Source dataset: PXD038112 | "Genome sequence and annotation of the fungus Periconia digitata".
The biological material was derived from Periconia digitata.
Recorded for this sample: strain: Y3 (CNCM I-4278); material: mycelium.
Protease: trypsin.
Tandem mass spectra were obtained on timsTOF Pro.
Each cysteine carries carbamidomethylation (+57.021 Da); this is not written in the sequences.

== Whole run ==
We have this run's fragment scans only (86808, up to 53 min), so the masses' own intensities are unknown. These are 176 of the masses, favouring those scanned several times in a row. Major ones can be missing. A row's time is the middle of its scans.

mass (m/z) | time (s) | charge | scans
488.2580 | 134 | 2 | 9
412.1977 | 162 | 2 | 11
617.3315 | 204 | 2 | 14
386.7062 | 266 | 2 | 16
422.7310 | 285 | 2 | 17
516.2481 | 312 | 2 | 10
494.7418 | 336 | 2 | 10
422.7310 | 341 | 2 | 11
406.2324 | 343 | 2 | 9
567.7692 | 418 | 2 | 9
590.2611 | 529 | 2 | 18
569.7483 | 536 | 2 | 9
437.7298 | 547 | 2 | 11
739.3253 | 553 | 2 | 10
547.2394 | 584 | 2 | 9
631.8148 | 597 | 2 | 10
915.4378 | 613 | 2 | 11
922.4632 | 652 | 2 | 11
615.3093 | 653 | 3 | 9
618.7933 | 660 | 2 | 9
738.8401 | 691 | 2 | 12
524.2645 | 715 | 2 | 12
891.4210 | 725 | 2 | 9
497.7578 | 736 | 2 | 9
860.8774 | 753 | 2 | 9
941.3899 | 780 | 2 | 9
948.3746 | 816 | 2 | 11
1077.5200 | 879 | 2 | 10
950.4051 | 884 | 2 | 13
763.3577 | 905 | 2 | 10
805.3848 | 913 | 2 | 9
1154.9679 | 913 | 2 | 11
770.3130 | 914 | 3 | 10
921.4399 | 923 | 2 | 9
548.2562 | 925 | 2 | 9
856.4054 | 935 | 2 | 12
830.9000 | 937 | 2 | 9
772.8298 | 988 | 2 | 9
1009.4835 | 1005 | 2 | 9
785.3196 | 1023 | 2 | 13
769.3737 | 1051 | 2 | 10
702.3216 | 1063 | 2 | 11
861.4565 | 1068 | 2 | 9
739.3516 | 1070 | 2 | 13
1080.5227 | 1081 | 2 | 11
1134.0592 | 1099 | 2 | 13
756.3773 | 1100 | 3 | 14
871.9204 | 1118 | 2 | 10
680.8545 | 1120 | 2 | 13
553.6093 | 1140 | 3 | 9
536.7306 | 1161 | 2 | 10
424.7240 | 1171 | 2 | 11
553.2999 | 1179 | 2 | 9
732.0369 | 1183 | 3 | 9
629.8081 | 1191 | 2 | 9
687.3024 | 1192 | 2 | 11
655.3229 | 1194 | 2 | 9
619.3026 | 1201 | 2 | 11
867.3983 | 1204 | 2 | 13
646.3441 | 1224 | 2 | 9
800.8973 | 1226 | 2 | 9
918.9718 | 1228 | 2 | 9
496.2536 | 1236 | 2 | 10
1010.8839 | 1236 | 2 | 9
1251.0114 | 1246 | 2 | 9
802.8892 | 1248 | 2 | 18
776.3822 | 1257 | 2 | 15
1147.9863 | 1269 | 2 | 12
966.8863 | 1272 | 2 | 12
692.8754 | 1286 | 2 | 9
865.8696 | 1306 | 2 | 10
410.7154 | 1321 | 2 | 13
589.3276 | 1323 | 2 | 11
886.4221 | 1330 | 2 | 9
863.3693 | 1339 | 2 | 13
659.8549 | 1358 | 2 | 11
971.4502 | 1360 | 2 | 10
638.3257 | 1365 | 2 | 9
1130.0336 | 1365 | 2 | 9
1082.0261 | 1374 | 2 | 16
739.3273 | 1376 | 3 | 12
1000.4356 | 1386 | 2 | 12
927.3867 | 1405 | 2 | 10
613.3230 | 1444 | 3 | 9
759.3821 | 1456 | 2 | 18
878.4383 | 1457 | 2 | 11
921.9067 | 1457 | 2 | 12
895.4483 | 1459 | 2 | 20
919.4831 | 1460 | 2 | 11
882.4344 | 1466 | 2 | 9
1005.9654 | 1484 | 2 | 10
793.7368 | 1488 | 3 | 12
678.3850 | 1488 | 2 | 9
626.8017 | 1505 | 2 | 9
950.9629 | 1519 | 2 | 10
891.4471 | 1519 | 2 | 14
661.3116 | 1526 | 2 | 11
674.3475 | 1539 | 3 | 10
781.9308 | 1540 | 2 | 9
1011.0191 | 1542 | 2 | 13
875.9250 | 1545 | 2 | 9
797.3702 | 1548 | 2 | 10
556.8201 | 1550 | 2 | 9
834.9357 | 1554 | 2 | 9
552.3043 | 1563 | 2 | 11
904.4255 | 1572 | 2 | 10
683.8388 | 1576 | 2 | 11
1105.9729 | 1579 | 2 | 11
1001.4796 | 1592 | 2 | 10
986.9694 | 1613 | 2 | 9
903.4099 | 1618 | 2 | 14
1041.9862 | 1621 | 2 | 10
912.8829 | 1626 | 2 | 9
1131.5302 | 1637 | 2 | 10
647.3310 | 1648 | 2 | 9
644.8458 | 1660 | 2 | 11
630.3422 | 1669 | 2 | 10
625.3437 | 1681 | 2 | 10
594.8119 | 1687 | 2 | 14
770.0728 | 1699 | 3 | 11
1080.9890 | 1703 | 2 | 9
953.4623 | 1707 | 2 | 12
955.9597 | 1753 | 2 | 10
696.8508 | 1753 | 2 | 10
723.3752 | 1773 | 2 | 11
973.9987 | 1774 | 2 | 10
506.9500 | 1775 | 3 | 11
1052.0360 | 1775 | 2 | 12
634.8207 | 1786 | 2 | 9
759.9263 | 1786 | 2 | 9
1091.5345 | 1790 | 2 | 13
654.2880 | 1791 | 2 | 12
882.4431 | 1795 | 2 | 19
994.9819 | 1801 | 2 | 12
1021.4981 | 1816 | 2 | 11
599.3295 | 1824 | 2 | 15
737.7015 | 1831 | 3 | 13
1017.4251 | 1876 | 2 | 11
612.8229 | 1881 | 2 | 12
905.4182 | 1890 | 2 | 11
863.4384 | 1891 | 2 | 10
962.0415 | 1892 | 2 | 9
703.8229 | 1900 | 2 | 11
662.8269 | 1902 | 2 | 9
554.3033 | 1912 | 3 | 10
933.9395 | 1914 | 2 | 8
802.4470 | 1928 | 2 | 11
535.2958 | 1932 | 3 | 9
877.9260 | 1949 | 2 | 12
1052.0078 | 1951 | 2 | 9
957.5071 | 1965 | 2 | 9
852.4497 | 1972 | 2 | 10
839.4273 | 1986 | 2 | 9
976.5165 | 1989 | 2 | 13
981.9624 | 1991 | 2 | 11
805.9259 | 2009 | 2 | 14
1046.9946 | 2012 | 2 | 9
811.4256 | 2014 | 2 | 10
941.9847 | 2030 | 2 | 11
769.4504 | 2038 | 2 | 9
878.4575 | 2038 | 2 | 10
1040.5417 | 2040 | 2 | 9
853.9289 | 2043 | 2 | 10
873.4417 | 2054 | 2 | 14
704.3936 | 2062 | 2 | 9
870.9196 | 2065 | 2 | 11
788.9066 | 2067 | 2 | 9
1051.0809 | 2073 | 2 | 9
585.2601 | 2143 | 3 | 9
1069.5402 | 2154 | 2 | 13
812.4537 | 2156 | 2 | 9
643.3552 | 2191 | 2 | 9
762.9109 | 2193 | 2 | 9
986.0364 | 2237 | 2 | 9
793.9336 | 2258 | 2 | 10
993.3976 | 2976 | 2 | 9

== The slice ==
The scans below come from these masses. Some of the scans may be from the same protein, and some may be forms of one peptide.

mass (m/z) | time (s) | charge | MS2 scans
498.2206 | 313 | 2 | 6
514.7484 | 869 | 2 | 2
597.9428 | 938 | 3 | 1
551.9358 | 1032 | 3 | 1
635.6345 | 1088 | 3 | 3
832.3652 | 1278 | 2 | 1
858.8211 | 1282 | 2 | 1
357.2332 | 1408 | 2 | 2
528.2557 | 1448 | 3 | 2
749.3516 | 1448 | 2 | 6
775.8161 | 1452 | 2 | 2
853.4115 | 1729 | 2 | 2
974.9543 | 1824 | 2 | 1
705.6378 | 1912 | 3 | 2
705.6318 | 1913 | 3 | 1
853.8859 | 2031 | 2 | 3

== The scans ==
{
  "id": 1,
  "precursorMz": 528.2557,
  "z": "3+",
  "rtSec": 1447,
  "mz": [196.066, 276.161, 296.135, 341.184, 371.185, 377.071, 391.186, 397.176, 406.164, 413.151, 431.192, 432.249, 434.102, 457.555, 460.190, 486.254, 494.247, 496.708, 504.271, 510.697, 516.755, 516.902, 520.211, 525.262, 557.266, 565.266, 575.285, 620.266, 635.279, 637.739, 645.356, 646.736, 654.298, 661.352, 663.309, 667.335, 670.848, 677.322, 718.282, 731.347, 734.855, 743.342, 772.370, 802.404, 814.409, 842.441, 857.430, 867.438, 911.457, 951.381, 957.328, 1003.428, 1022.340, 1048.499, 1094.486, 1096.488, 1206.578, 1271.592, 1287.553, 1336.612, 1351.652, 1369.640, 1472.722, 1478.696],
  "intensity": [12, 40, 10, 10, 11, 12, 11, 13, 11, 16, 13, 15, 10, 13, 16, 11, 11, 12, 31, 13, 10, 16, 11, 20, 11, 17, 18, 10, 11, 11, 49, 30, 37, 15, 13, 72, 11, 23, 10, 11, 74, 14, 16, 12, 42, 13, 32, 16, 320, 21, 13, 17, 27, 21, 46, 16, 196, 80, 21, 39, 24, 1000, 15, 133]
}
Peak identities:
ion	m/z
y2 +TR	276.16
y3 +D	391.19
y4 +L	504.27
y5 +Y	667.34
y6 +F	814.41
y7 +P	911.46
y8 +H	1048.50
y9++ +T	575.29
y10 +G	1206.58
y11 +Y	1369.64
y12++ +V	734.86
b11++	654.30
y4-H2O	486.25
y11-H2O	1351.65
internal-GTH	296.14
Suggested sequence: NVYGTHPFYLDTR (confidence 99%)

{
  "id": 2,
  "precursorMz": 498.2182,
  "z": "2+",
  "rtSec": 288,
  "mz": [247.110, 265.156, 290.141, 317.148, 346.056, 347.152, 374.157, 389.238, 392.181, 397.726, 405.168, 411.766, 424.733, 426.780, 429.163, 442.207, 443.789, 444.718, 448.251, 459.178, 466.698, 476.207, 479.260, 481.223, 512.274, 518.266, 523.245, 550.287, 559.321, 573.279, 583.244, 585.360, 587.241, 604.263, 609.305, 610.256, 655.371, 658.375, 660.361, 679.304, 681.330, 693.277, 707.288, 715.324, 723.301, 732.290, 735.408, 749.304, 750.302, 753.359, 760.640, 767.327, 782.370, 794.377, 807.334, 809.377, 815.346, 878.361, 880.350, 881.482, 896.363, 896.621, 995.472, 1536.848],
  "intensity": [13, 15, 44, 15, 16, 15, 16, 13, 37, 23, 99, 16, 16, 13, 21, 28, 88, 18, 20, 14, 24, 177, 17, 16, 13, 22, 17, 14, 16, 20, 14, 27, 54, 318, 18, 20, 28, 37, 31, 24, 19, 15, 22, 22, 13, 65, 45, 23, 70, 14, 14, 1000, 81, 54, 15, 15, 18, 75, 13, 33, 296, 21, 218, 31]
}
Peak identities:
ion	m/z
y2 +DR	290.14
y3 +D	405.17
y4 +A	476.21
y5 +Q	604.26
y6 +Y	767.33
y7 +E	896.36
b3 +VEY	392.18
y4-NH3	459.18
y5-NH3	587.24
y6-H2O	749.30
y6-NH3	750.30
y7-H2O	878.36
Suggested sequence: VEYQADDR (confidence 99%)

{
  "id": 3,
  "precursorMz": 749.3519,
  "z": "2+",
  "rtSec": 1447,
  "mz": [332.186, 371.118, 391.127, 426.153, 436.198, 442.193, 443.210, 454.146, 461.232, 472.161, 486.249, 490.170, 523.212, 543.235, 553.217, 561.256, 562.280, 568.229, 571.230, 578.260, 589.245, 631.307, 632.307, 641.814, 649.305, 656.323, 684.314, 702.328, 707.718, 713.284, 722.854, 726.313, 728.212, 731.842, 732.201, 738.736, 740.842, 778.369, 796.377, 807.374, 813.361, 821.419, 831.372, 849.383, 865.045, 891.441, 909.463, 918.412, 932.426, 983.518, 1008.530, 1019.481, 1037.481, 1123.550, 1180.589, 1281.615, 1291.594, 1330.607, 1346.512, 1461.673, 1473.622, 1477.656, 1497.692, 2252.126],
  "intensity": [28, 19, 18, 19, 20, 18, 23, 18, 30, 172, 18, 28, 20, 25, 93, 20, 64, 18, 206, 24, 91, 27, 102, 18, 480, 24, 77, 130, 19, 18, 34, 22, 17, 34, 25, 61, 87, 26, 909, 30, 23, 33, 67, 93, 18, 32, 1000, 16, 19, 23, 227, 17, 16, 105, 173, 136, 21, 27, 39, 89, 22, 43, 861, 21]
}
Peak identities:
ion	m/z
y3 +GQK	332.19
y4 +E	461.23
y5 +T	562.28
y6 +S	649.31
y7 +F	796.38
y8 +L	909.46
y9 +V	1008.53
y10 +D	1123.55
y11 +G	1180.59
y12 +T	1281.62
b5	490.17
b6 +V	589.25
b7 +L	702.33
b8 +F	849.38
b10 +ST	1037.48
y6-H2O	631.31
y7-H2O	778.37
y8-H2O	891.44
y12-H2O++	632.31
b5-H2O	472.16
b6-H2O	571.23
b7-H2O	684.31
b8-H2O	831.37
b9-H2O	918.41
b10-H2O	1019.48
p-NH3++	740.84
p	1497.69
Suggested sequence: ESTGDVLFSTEGQK (confidence 99%)

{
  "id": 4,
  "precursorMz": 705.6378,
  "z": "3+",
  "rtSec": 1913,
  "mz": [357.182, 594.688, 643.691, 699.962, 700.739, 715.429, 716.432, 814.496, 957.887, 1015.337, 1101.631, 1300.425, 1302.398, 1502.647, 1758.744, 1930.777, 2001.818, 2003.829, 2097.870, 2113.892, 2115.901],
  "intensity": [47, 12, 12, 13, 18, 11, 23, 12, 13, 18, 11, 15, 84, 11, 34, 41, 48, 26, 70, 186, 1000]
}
Peak identities:
ion	m/z
y6	715.43
y7 +V	814.50
y15	1758.74
y17 +GD	1930.78
y18 +A	2001.82
b4	357.18
p-NH3+++	699.96
Suggested sequence: LAGDPCNAYGNDVEVLNLK and an iron(III) ion in place of three protons (+52.911 Da), position not fixed by the fragments (confidence 40%)

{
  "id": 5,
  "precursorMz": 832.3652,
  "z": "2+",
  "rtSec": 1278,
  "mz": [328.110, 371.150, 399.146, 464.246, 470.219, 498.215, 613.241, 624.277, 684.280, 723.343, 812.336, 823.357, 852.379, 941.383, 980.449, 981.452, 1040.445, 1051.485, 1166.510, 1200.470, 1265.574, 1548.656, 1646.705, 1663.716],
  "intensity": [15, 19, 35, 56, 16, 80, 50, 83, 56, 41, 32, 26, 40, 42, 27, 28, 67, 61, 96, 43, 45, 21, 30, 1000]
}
Peak identities:
ion	m/z
y4	464.25
y5 +C	624.28
y6 +V	723.34
y7 +E	852.38
y8 +Q	980.45
y9 +A	1051.49
y10 +D	1166.51
y11 +V	1265.57
b3 +DPD	328.11
b4 +A	399.15
b5 +V	498.22
b6 +D	613.24
b7 +A	684.28
b8 +Q	812.34
b9 +E	941.38
b10 +V	1040.45
b11 +C	1200.47
a4	371.15
a5	470.22
p-H2O++	823.36
p	1663.72
y8 13C	981.45
Suggested sequence: DPDAVDAQEVCPGYK (confidence 98%)

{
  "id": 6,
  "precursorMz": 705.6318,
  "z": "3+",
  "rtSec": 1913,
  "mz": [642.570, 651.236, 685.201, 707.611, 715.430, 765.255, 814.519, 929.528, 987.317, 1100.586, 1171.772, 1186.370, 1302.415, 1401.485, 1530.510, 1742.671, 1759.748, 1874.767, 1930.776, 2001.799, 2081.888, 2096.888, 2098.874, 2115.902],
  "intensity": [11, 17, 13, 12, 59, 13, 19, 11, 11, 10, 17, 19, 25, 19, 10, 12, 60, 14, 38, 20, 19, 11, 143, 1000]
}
Peak identities:
ion	m/z
y6	715.43
y8 +DV	929.53
y10 +GN	1100.59
y17	1930.78
y18 +A	2001.80
b11	1186.37
Suggested sequence: LAGDPCNAYGNDVEVLNLK with an iron(III) ion in place of three protons (+52.911 Da); the site is not settled (confidence 40%)

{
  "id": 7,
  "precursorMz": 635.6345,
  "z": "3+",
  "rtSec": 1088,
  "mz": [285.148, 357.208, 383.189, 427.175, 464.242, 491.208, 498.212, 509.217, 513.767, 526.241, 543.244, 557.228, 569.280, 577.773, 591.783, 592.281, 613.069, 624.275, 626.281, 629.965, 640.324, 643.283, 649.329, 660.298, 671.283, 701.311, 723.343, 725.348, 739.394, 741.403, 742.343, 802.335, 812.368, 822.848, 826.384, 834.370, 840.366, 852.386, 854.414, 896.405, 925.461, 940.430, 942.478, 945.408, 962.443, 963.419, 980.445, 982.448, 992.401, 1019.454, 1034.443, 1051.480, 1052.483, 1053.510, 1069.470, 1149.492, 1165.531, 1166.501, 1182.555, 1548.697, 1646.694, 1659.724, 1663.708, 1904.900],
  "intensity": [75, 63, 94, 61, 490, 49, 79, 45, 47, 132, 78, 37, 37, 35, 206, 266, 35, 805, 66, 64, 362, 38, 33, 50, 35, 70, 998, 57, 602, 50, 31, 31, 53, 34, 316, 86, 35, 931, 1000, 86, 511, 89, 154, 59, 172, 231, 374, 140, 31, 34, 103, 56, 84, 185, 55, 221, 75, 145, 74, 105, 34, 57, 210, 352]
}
Relative to scan 5, the neutral mass is about 241.17 Da heavier. Shared peaks include scan 5's y4, y5, y6, y7, y8, y9 and y10. Moved by the same mass: scan 5's b3 to 569.28 (b5 here), b4 to 640.32 (b6 here), b5 to 739.39 (b7 here), b6 to 854.41 (b8 here), b7 to 925.46 (b9 here).
Peak identities:
ion	m/z
y4	464.24
y5 +C	624.28
y6 +V	723.34
y7 +E	852.39
y8 +Q	980.45
y9 +A	1051.48
y9++	526.24
y10 +D	1166.50
y14	1548.70
y15 +D	1663.71
y16++ +K	896.41
b3 +IKD	357.21
b5 +PD	569.28
b5++	285.15
b6 +A	640.32
b7 +V	739.39
b8 +D	854.41
b9 +A	925.46
b10 +Q	1053.51
b11 +E	1182.56
b11++	591.78
y7-H2O	834.37
y8-H2O	962.44
y8-NH3	963.42
y9-NH3	1034.44
y10-NH3	1149.49
y12-NH3++	660.30
y15-NH3	1646.69
b11-NH3	1165.53
p-NH3+++	629.97
p	1904.90
internal-PDAV	383.19
internal-PDAVD	498.21
b11++ 13C	592.28
Suggested sequence: IKDPDAVDAQEVCPGYK (confidence 99%)

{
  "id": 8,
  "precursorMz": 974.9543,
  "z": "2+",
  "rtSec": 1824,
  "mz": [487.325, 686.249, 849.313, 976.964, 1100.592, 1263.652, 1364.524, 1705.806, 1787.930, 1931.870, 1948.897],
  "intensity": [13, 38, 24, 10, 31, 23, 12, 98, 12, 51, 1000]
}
Peak identities:
ion	m/z
y4	487.33
y10	1100.59
y11 +Y	1263.65
y15	1705.81
b7	686.25
b8 +Y	849.31
p	1948.90
Suggested sequence: AGDPCNAYGNDVEVLNLK (confidence 60%)

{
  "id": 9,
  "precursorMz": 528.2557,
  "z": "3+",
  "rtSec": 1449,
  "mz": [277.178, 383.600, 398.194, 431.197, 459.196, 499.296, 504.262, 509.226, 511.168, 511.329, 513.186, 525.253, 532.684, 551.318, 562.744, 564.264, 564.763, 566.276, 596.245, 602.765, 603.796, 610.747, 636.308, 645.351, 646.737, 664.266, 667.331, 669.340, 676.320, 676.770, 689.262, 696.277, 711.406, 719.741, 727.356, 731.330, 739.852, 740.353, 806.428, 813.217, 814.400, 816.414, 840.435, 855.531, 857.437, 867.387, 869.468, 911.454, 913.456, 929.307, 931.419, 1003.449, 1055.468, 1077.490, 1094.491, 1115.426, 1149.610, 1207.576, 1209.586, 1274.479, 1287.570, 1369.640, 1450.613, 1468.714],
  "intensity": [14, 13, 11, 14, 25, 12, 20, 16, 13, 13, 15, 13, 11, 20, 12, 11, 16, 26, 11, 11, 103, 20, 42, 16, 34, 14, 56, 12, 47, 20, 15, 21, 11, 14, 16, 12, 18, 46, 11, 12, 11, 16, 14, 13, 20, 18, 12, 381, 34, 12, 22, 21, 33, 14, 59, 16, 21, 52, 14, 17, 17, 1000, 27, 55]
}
The same precursor as scan 1 and at about the same time. The peaks in common include scan 1's y5, y6, y7 and y11.
Peak identities:
ion	m/z
y5	667.33
y6 +F	814.40
y7 +P	911.45
y10++ +GTH	603.80
y11 +Y	1369.64
y12 +V	1468.71
y9-H2O++	566.28
y11-H2O++	676.32
internal-YGTH	459.20
Suggested sequence: NVYGTHPFYLDTR (confidence 90%)

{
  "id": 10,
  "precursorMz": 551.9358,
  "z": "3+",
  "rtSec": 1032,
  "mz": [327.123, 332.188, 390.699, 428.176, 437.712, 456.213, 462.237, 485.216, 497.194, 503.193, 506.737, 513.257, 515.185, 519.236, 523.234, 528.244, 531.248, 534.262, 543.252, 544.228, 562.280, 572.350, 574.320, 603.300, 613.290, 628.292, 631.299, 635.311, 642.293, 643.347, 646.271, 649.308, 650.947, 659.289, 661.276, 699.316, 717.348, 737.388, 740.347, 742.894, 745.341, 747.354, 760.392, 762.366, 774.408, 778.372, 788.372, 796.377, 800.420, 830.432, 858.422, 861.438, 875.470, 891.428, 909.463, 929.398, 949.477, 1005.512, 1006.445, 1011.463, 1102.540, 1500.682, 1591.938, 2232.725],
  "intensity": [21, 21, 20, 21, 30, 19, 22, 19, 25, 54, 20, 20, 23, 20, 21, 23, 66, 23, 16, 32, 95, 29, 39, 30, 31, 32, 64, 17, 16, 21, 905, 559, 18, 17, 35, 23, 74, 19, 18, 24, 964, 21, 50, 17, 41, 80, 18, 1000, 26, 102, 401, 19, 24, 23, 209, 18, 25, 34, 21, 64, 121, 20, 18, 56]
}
Against scan 3, the neutral mass is about 156.10 Da heavier. Recurring here: scan 3's y3, y5, y6, y7 and y8. Shifted by that mass: that scan's b5 to 646.27 (b6 here), b6 to 745.34 (b7 here), b7 to 858.42 (b8 here).
Peak identities:
ion	m/z
y3 +GQK	332.19
y5 +TE	562.28
y6 +S	649.31
y7 +F	796.38
y8 +L	909.46
b5	531.25
b6 +D	646.27
b7 +V	745.34
b8 +L	858.42
y6-H2O	631.30
y7-H2O	778.37
y14-H2O++	740.35
b4-H2O	456.21
a7	717.35
a8	830.43
Suggested sequence: RESTGDVLFSTEGQK (confidence 99%)

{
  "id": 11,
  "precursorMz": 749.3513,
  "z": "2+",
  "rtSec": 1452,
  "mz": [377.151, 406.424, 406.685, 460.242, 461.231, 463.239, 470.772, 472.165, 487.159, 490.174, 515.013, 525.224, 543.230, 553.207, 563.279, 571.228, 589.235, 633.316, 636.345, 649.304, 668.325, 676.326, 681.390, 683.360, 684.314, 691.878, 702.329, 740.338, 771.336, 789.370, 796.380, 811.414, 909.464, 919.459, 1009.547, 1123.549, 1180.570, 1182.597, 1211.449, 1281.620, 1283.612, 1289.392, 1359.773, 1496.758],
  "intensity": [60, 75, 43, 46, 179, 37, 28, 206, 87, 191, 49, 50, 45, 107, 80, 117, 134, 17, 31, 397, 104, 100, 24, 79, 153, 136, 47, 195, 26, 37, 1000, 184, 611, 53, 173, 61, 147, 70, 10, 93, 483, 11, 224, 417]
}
The same precursor as scan 3 and at about the same time. Shared peaks include that scan's b7, y4, y6, y7, y8, y10, y11 and y12.
Peak identities:
ion	m/z
y4	461.23
y6 +ST	649.30
y7 +F	796.38
y8 +L	909.46
y10 +DV	1123.55
y11 +G	1180.57
y12 +T	1281.62
b5	490.17
b6 +V	589.24
b7 +L	702.33
y13-NH3++	676.33
b5-H2O	472.17
b6-H2O	571.23
b7-H2O	684.31
p-H2O++	740.34
Suggested sequence: ESTGDVLFSTEGQK (confidence 99%)

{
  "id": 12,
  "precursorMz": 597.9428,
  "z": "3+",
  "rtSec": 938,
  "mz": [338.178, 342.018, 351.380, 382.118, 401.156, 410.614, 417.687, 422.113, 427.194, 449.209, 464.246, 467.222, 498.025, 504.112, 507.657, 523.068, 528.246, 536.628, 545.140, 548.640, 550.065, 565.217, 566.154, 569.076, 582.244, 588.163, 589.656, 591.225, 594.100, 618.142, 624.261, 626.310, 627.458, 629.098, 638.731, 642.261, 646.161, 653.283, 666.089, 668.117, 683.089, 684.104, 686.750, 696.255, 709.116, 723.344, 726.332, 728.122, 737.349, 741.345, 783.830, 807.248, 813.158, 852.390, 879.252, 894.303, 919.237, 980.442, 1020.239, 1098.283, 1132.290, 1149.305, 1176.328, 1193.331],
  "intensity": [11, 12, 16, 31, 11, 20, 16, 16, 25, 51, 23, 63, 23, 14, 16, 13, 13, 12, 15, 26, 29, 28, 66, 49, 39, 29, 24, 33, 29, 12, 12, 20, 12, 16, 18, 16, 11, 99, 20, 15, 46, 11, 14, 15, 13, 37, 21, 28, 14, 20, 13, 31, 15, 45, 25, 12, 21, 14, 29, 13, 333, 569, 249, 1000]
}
Compared with scan 7, the neutral mass is about 113.08 Da lighter. Recurring here: scan 7's y4, y6, y7 and y8. Shifted by that mass: that scan's b7 to 626.31 (b6 here), b8 to 741.35 (b7 here).
Peak identities:
ion	m/z
y4	464.25
y6 +VC	723.34
y7 +E	852.39
y8 +Q	980.44
y13++	726.33
b6	626.31
b7 +D	741.35
y7-H2O++	417.69
Suggested sequence: KDPDAVDAQEVCPGYK (confidence 75%)

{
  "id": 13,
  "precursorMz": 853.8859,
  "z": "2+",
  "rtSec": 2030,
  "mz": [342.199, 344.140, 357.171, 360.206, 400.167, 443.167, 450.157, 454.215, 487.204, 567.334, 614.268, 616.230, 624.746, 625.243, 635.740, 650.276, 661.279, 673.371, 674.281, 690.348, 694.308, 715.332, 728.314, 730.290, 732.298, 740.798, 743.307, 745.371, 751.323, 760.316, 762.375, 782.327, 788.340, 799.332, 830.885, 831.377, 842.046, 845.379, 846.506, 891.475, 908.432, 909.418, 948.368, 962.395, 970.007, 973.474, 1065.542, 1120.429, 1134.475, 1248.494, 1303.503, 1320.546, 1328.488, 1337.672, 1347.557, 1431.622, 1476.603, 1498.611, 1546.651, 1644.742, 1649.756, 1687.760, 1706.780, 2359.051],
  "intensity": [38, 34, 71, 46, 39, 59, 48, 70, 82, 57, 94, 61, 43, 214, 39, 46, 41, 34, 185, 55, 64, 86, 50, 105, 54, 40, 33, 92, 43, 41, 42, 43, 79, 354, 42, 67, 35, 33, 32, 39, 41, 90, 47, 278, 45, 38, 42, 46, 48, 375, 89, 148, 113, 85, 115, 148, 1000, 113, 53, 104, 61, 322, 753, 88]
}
Peak identities:
ion	m/z
y3 +EVL	360.21
y7	745.37
y8 +Y	908.43
b4	357.17
b6 +PC	614.27
b7 +N	728.31
b8 +A	799.33
b9 +Y	962.40
b12 +GND	1248.49
b13 +V	1347.56
b14 +E	1476.60
y3-H2O	342.20
b8-NH3	782.33
p-NH3++	845.38
internal-PCNA	443.17
internal-YGND	450.16
Suggested sequence: LAGDPCNAYGNDVEVL (confidence 99%)

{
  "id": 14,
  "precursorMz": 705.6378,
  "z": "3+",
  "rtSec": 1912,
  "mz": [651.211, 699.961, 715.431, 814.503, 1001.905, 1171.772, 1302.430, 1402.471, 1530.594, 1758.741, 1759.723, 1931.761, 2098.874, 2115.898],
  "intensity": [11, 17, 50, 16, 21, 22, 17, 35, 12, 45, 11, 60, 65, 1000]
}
Peak identities:
ion	m/z
y6	715.43
y7 +V	814.50
p-NH3+++	699.96
Suggested sequence: LAGDPCNAYGNDVEVLNLK + an iron(III) ion in place of three protons (+52.911 Da) (site open) (confidence 40%)

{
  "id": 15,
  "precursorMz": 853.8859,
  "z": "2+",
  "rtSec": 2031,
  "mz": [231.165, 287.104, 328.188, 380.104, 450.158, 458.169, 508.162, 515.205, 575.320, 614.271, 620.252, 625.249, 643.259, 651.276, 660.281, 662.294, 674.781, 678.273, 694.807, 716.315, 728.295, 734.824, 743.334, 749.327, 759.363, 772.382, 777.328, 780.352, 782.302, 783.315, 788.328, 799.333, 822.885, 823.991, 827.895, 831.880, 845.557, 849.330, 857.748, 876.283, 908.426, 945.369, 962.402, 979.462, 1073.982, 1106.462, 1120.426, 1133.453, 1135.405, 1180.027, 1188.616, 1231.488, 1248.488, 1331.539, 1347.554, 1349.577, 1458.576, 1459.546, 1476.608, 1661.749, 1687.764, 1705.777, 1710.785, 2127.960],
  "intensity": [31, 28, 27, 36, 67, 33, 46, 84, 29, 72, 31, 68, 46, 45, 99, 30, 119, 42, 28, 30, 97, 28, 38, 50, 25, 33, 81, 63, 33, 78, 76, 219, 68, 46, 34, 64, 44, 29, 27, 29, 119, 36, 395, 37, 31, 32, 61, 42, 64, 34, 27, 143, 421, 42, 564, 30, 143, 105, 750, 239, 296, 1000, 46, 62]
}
The same precursor as scan 13 and at about the same time. The peaks in common include scan 13's b8, b9, b12, b13, b14 and y8.
Peak identities:
ion	m/z
y2 +VL	231.17
y8	908.43
y9 +A	979.46
b7	728.30
b8 +A	799.33
b9 +Y	962.40
b11 +GN	1133.45
b12 +D	1248.49
b13 +V	1347.55
b14 +E	1476.61
b8-NH3	782.30
b9-NH3	945.37
b14-H2O	1458.58
b14-NH3	1459.55
internal-YGND	450.16
Suggested sequence: LAGDPCNAYGNDVEVL (confidence 99%)

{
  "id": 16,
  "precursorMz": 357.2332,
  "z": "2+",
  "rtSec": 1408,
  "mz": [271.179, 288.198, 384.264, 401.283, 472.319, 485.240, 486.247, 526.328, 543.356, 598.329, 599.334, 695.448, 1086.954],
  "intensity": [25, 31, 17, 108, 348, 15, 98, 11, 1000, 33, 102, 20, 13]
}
Peak identities:
ion	m/z
y2 +LR	288.20
y3 +I	401.28
y4 +A	472.32
y5 +A	543.36
y2-NH3	271.18
y3-NH3	384.26
y5-NH3	526.33
Suggested sequence: GLAAILR (confidence 85%); else GIAAILR (confidence 10%)

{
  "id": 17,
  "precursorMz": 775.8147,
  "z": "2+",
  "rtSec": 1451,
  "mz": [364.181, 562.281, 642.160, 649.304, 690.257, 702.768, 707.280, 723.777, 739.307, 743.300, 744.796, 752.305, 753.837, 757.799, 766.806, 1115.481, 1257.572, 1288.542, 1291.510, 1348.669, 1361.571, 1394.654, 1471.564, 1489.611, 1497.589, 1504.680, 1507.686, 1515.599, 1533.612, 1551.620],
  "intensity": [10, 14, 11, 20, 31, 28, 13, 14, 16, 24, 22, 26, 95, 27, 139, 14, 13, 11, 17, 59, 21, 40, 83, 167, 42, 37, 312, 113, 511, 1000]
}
Peak identities:
ion	m/z
y5	562.28
y6 +S	649.30
b6	642.16
p-H2O++	766.81
Suggested sequence: ESTGDVLFSTEGQK and an iron(III) ion in place of three protons (+52.911 Da), position not fixed by the fragments (confidence 40%)

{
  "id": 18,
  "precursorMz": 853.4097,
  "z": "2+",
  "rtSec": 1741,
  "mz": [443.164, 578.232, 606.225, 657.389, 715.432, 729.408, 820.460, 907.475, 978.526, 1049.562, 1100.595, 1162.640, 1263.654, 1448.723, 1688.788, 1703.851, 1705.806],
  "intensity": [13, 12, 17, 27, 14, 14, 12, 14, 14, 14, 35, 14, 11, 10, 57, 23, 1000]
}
Peak identities:
ion	m/z
y6	715.43
y10	1100.60
y11 +Y	1263.65
y13 +NA	1448.72
b4	443.16
b5 +Y	606.23
a5	578.23
p	1705.81
Suggested sequence: PCNAYGNDVEVLNLK (confidence 90%)

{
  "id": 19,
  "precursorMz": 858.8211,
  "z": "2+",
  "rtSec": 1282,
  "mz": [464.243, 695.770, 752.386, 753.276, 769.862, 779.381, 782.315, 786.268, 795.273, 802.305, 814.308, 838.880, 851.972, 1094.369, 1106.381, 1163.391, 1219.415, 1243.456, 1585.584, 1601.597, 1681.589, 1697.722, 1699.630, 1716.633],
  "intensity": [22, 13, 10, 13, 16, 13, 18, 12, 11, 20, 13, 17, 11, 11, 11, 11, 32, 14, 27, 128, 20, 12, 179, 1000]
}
Peak identities:
ion	m/z
y4	464.24
y10	1219.42
y14	1601.60
p	1716.63
Suggested sequence: DPDAVDAQEVCPGYK plus an iron(III) ion in place of three protons (+52.911 Da), site not determined (confidence 40%)

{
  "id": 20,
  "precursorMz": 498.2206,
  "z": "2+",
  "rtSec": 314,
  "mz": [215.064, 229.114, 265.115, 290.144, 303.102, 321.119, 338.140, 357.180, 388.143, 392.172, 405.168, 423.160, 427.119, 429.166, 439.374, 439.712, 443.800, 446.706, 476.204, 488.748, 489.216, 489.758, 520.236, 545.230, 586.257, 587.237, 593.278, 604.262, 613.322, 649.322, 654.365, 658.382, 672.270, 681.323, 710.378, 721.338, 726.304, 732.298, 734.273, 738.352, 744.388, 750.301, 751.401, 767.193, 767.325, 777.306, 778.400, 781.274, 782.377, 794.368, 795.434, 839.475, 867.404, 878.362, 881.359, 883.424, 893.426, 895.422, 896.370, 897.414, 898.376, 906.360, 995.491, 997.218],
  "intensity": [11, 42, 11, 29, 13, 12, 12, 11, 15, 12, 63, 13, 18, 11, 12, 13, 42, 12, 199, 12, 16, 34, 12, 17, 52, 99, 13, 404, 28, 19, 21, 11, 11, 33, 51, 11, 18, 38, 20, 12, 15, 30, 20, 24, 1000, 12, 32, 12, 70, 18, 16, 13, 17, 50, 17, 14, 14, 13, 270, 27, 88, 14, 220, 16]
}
The same precursor as scan 2 and at about the same time. Shared peaks include scan 2's b3, y2, y3, y4, y5, y6 and y7.
Peak identities:
ion	m/z
y2 +DR	290.14
y3 +D	405.17
y4 +A	476.20
y5 +Q	604.26
y6 +Y	767.33
y7 +E	896.37
b2 +VE	229.11
b3 +Y	392.17
b4 +Q	520.24
y3-NH3	388.14
y5-H2O	586.26
y5-NH3	587.24
y6-NH3	750.30
y7-H2O	878.36
p-H2O++	489.22
Suggested sequence: VEYQADDR (confidence 99%)

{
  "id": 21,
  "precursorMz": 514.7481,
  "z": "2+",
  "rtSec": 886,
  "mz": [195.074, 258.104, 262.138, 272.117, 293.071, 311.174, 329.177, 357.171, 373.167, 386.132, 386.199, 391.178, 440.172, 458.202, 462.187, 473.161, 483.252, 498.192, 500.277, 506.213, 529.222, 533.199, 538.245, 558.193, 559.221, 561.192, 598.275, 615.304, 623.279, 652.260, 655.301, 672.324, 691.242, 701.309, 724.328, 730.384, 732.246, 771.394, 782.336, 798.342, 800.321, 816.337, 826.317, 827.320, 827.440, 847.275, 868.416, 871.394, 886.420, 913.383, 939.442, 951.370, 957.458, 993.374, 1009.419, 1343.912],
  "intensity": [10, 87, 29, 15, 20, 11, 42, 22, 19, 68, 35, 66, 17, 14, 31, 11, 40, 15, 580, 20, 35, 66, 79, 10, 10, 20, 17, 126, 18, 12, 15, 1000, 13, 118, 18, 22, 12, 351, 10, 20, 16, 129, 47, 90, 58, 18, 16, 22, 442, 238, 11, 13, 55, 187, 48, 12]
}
Peak identities:
ion	m/z
y4	500.28
y5 +D	615.30
y6 +G	672.32
y7 +V	771.39
y7++	386.20
y8 +D	886.42
y9 +A	957.46
b3 +AAD	258.10
b4 +V	357.17
b6 +GD	529.22
y4-NH3	483.25
y5-NH3	598.28
y6-NH3	655.30
y8-H2O	868.42
y9-H2O	939.44
a4	329.18
Suggested sequence: AADVGDPIDR (confidence 99%)

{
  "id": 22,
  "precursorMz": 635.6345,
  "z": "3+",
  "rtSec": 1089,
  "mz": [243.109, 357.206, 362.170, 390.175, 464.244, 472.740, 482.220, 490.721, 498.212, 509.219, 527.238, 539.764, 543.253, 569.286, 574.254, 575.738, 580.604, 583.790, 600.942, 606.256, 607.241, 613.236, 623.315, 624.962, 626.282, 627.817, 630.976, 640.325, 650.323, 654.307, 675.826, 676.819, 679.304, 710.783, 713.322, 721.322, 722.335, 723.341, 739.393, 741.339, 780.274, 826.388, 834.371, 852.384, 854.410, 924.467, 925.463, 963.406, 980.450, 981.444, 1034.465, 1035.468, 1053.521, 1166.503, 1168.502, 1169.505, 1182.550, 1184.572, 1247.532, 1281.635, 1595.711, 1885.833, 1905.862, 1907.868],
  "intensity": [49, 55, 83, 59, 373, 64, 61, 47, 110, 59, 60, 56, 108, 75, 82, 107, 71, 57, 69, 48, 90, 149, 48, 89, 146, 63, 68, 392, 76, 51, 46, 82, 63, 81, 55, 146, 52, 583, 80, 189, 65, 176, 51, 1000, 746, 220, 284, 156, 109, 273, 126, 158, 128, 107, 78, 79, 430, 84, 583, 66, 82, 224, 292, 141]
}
The same precursor as scan 7 and at about the same time. The peaks in common include scan 7's b9, b10, b11, y4, y6, y7, y8 and y10.
Peak identities:
ion	m/z
y4	464.24
y6 +VC	723.34
y6++	362.17
y7 +E	852.38
y8 +Q	980.45
y8++	490.72
y10 +DA	1166.50
b3 +IKD	357.21
b5 +PD	569.29
b6 +A	640.33
b7 +V	739.39
b8 +D	854.41
b9 +A	925.46
b10 +Q	1053.52
b11 +E	1182.55
b12 +V	1281.64
b13++ +C	721.32
b15 +PG	1595.71
y5-NH3	607.24
y7-H2O	834.37
y8-NH3	963.41
y8-NH3++	482.22
y9-NH3	1034.47
internal-PDAVD	498.21
y9-NH3 13C	1035.47
Suggested sequence: IKDPDAVDAQEVCPGYK (confidence 99%)

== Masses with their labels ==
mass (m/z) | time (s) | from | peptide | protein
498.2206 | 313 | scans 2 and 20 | VEYQADDR | alpha-glucosidase (A0A9W4U4C5)
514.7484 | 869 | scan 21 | AADVGDPIDR | alpha-glucosidase (A0A9W4U4C5)
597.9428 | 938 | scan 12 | KDPDAVDAQEVCPGYK (uncertain) | alpha-glucosidase (A0A9W4U4C5), if the peptide is right
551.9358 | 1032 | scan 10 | RESTGDVLFSTEGQK | alpha-glucosidase (A0A9W4U4C5)
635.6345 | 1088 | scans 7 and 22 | IKDPDAVDAQEVCPGYK | alpha-glucosidase (A0A9W4U4C5)
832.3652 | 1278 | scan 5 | DPDAVDAQEVCPGYK | alpha-glucosidase (A0A9W4U4C5)
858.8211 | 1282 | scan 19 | DPDAVDAQEVCPGYK + an iron(III) ion in place of three protons (+52.911 Da) (site open) (only a guess) | alpha-glucosidase (A0A9W4U4C5), if the peptide is right
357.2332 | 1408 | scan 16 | GLAAILR | alpha-glucosidase (A0A9W4U4C5)
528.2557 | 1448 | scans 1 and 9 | NVYGTHPFYLDTR | alpha-glucosidase (A0A9W4U4C5)
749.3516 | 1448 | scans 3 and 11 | ESTGDVLFSTEGQK | alpha-glucosidase (A0A9W4U4C5)
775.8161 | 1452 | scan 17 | ESTGDVLFSTEGQK with an iron(III) ion in place of three protons (+52.911 Da); the site is not settled (only a guess) | alpha-glucosidase (A0A9W4U4C5), if the peptide is right
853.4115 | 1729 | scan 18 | PCNAYGNDVEVLNLK | alpha-glucosidase (A0A9W4U4C5)
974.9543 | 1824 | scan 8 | AGDPCNAYGNDVEVLNLK (uncertain) | alpha-glucosidase (A0A9W4U4C5), if the peptide is right
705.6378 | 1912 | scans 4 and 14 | LAGDPCNAYGNDVEVLNLK with an iron(III) ion in place of three protons (+52.911 Da); the site is not settled (only a guess) | alpha-glucosidase (A0A9W4U4C5), if the peptide is right
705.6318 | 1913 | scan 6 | LAGDPCNAYGNDVEVLNLK and an iron(III) ion in place of three protons (+52.911 Da), position not fixed by the fragments (only a guess) | alpha-glucosidase (A0A9W4U4C5), if the peptide is right
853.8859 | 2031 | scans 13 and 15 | LAGDPCNAYGNDVEVL | alpha-glucosidase (A0A9W4U4C5)

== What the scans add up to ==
- Scans 1, 2, 3, 5, 7, 9, 10, 11, 13, 15, 16, 18, 20, 21 and 22: 10 peptides of alpha-glucosidase (PDIGIT_LOCUS1610, A0A9W4U4C5). These scans cover residues 112-128, 138-171, 226-240 and 282-304 of its 1075 residues. Scans 4, 6, 8, 12, 14, 17 and 19 may belong here too.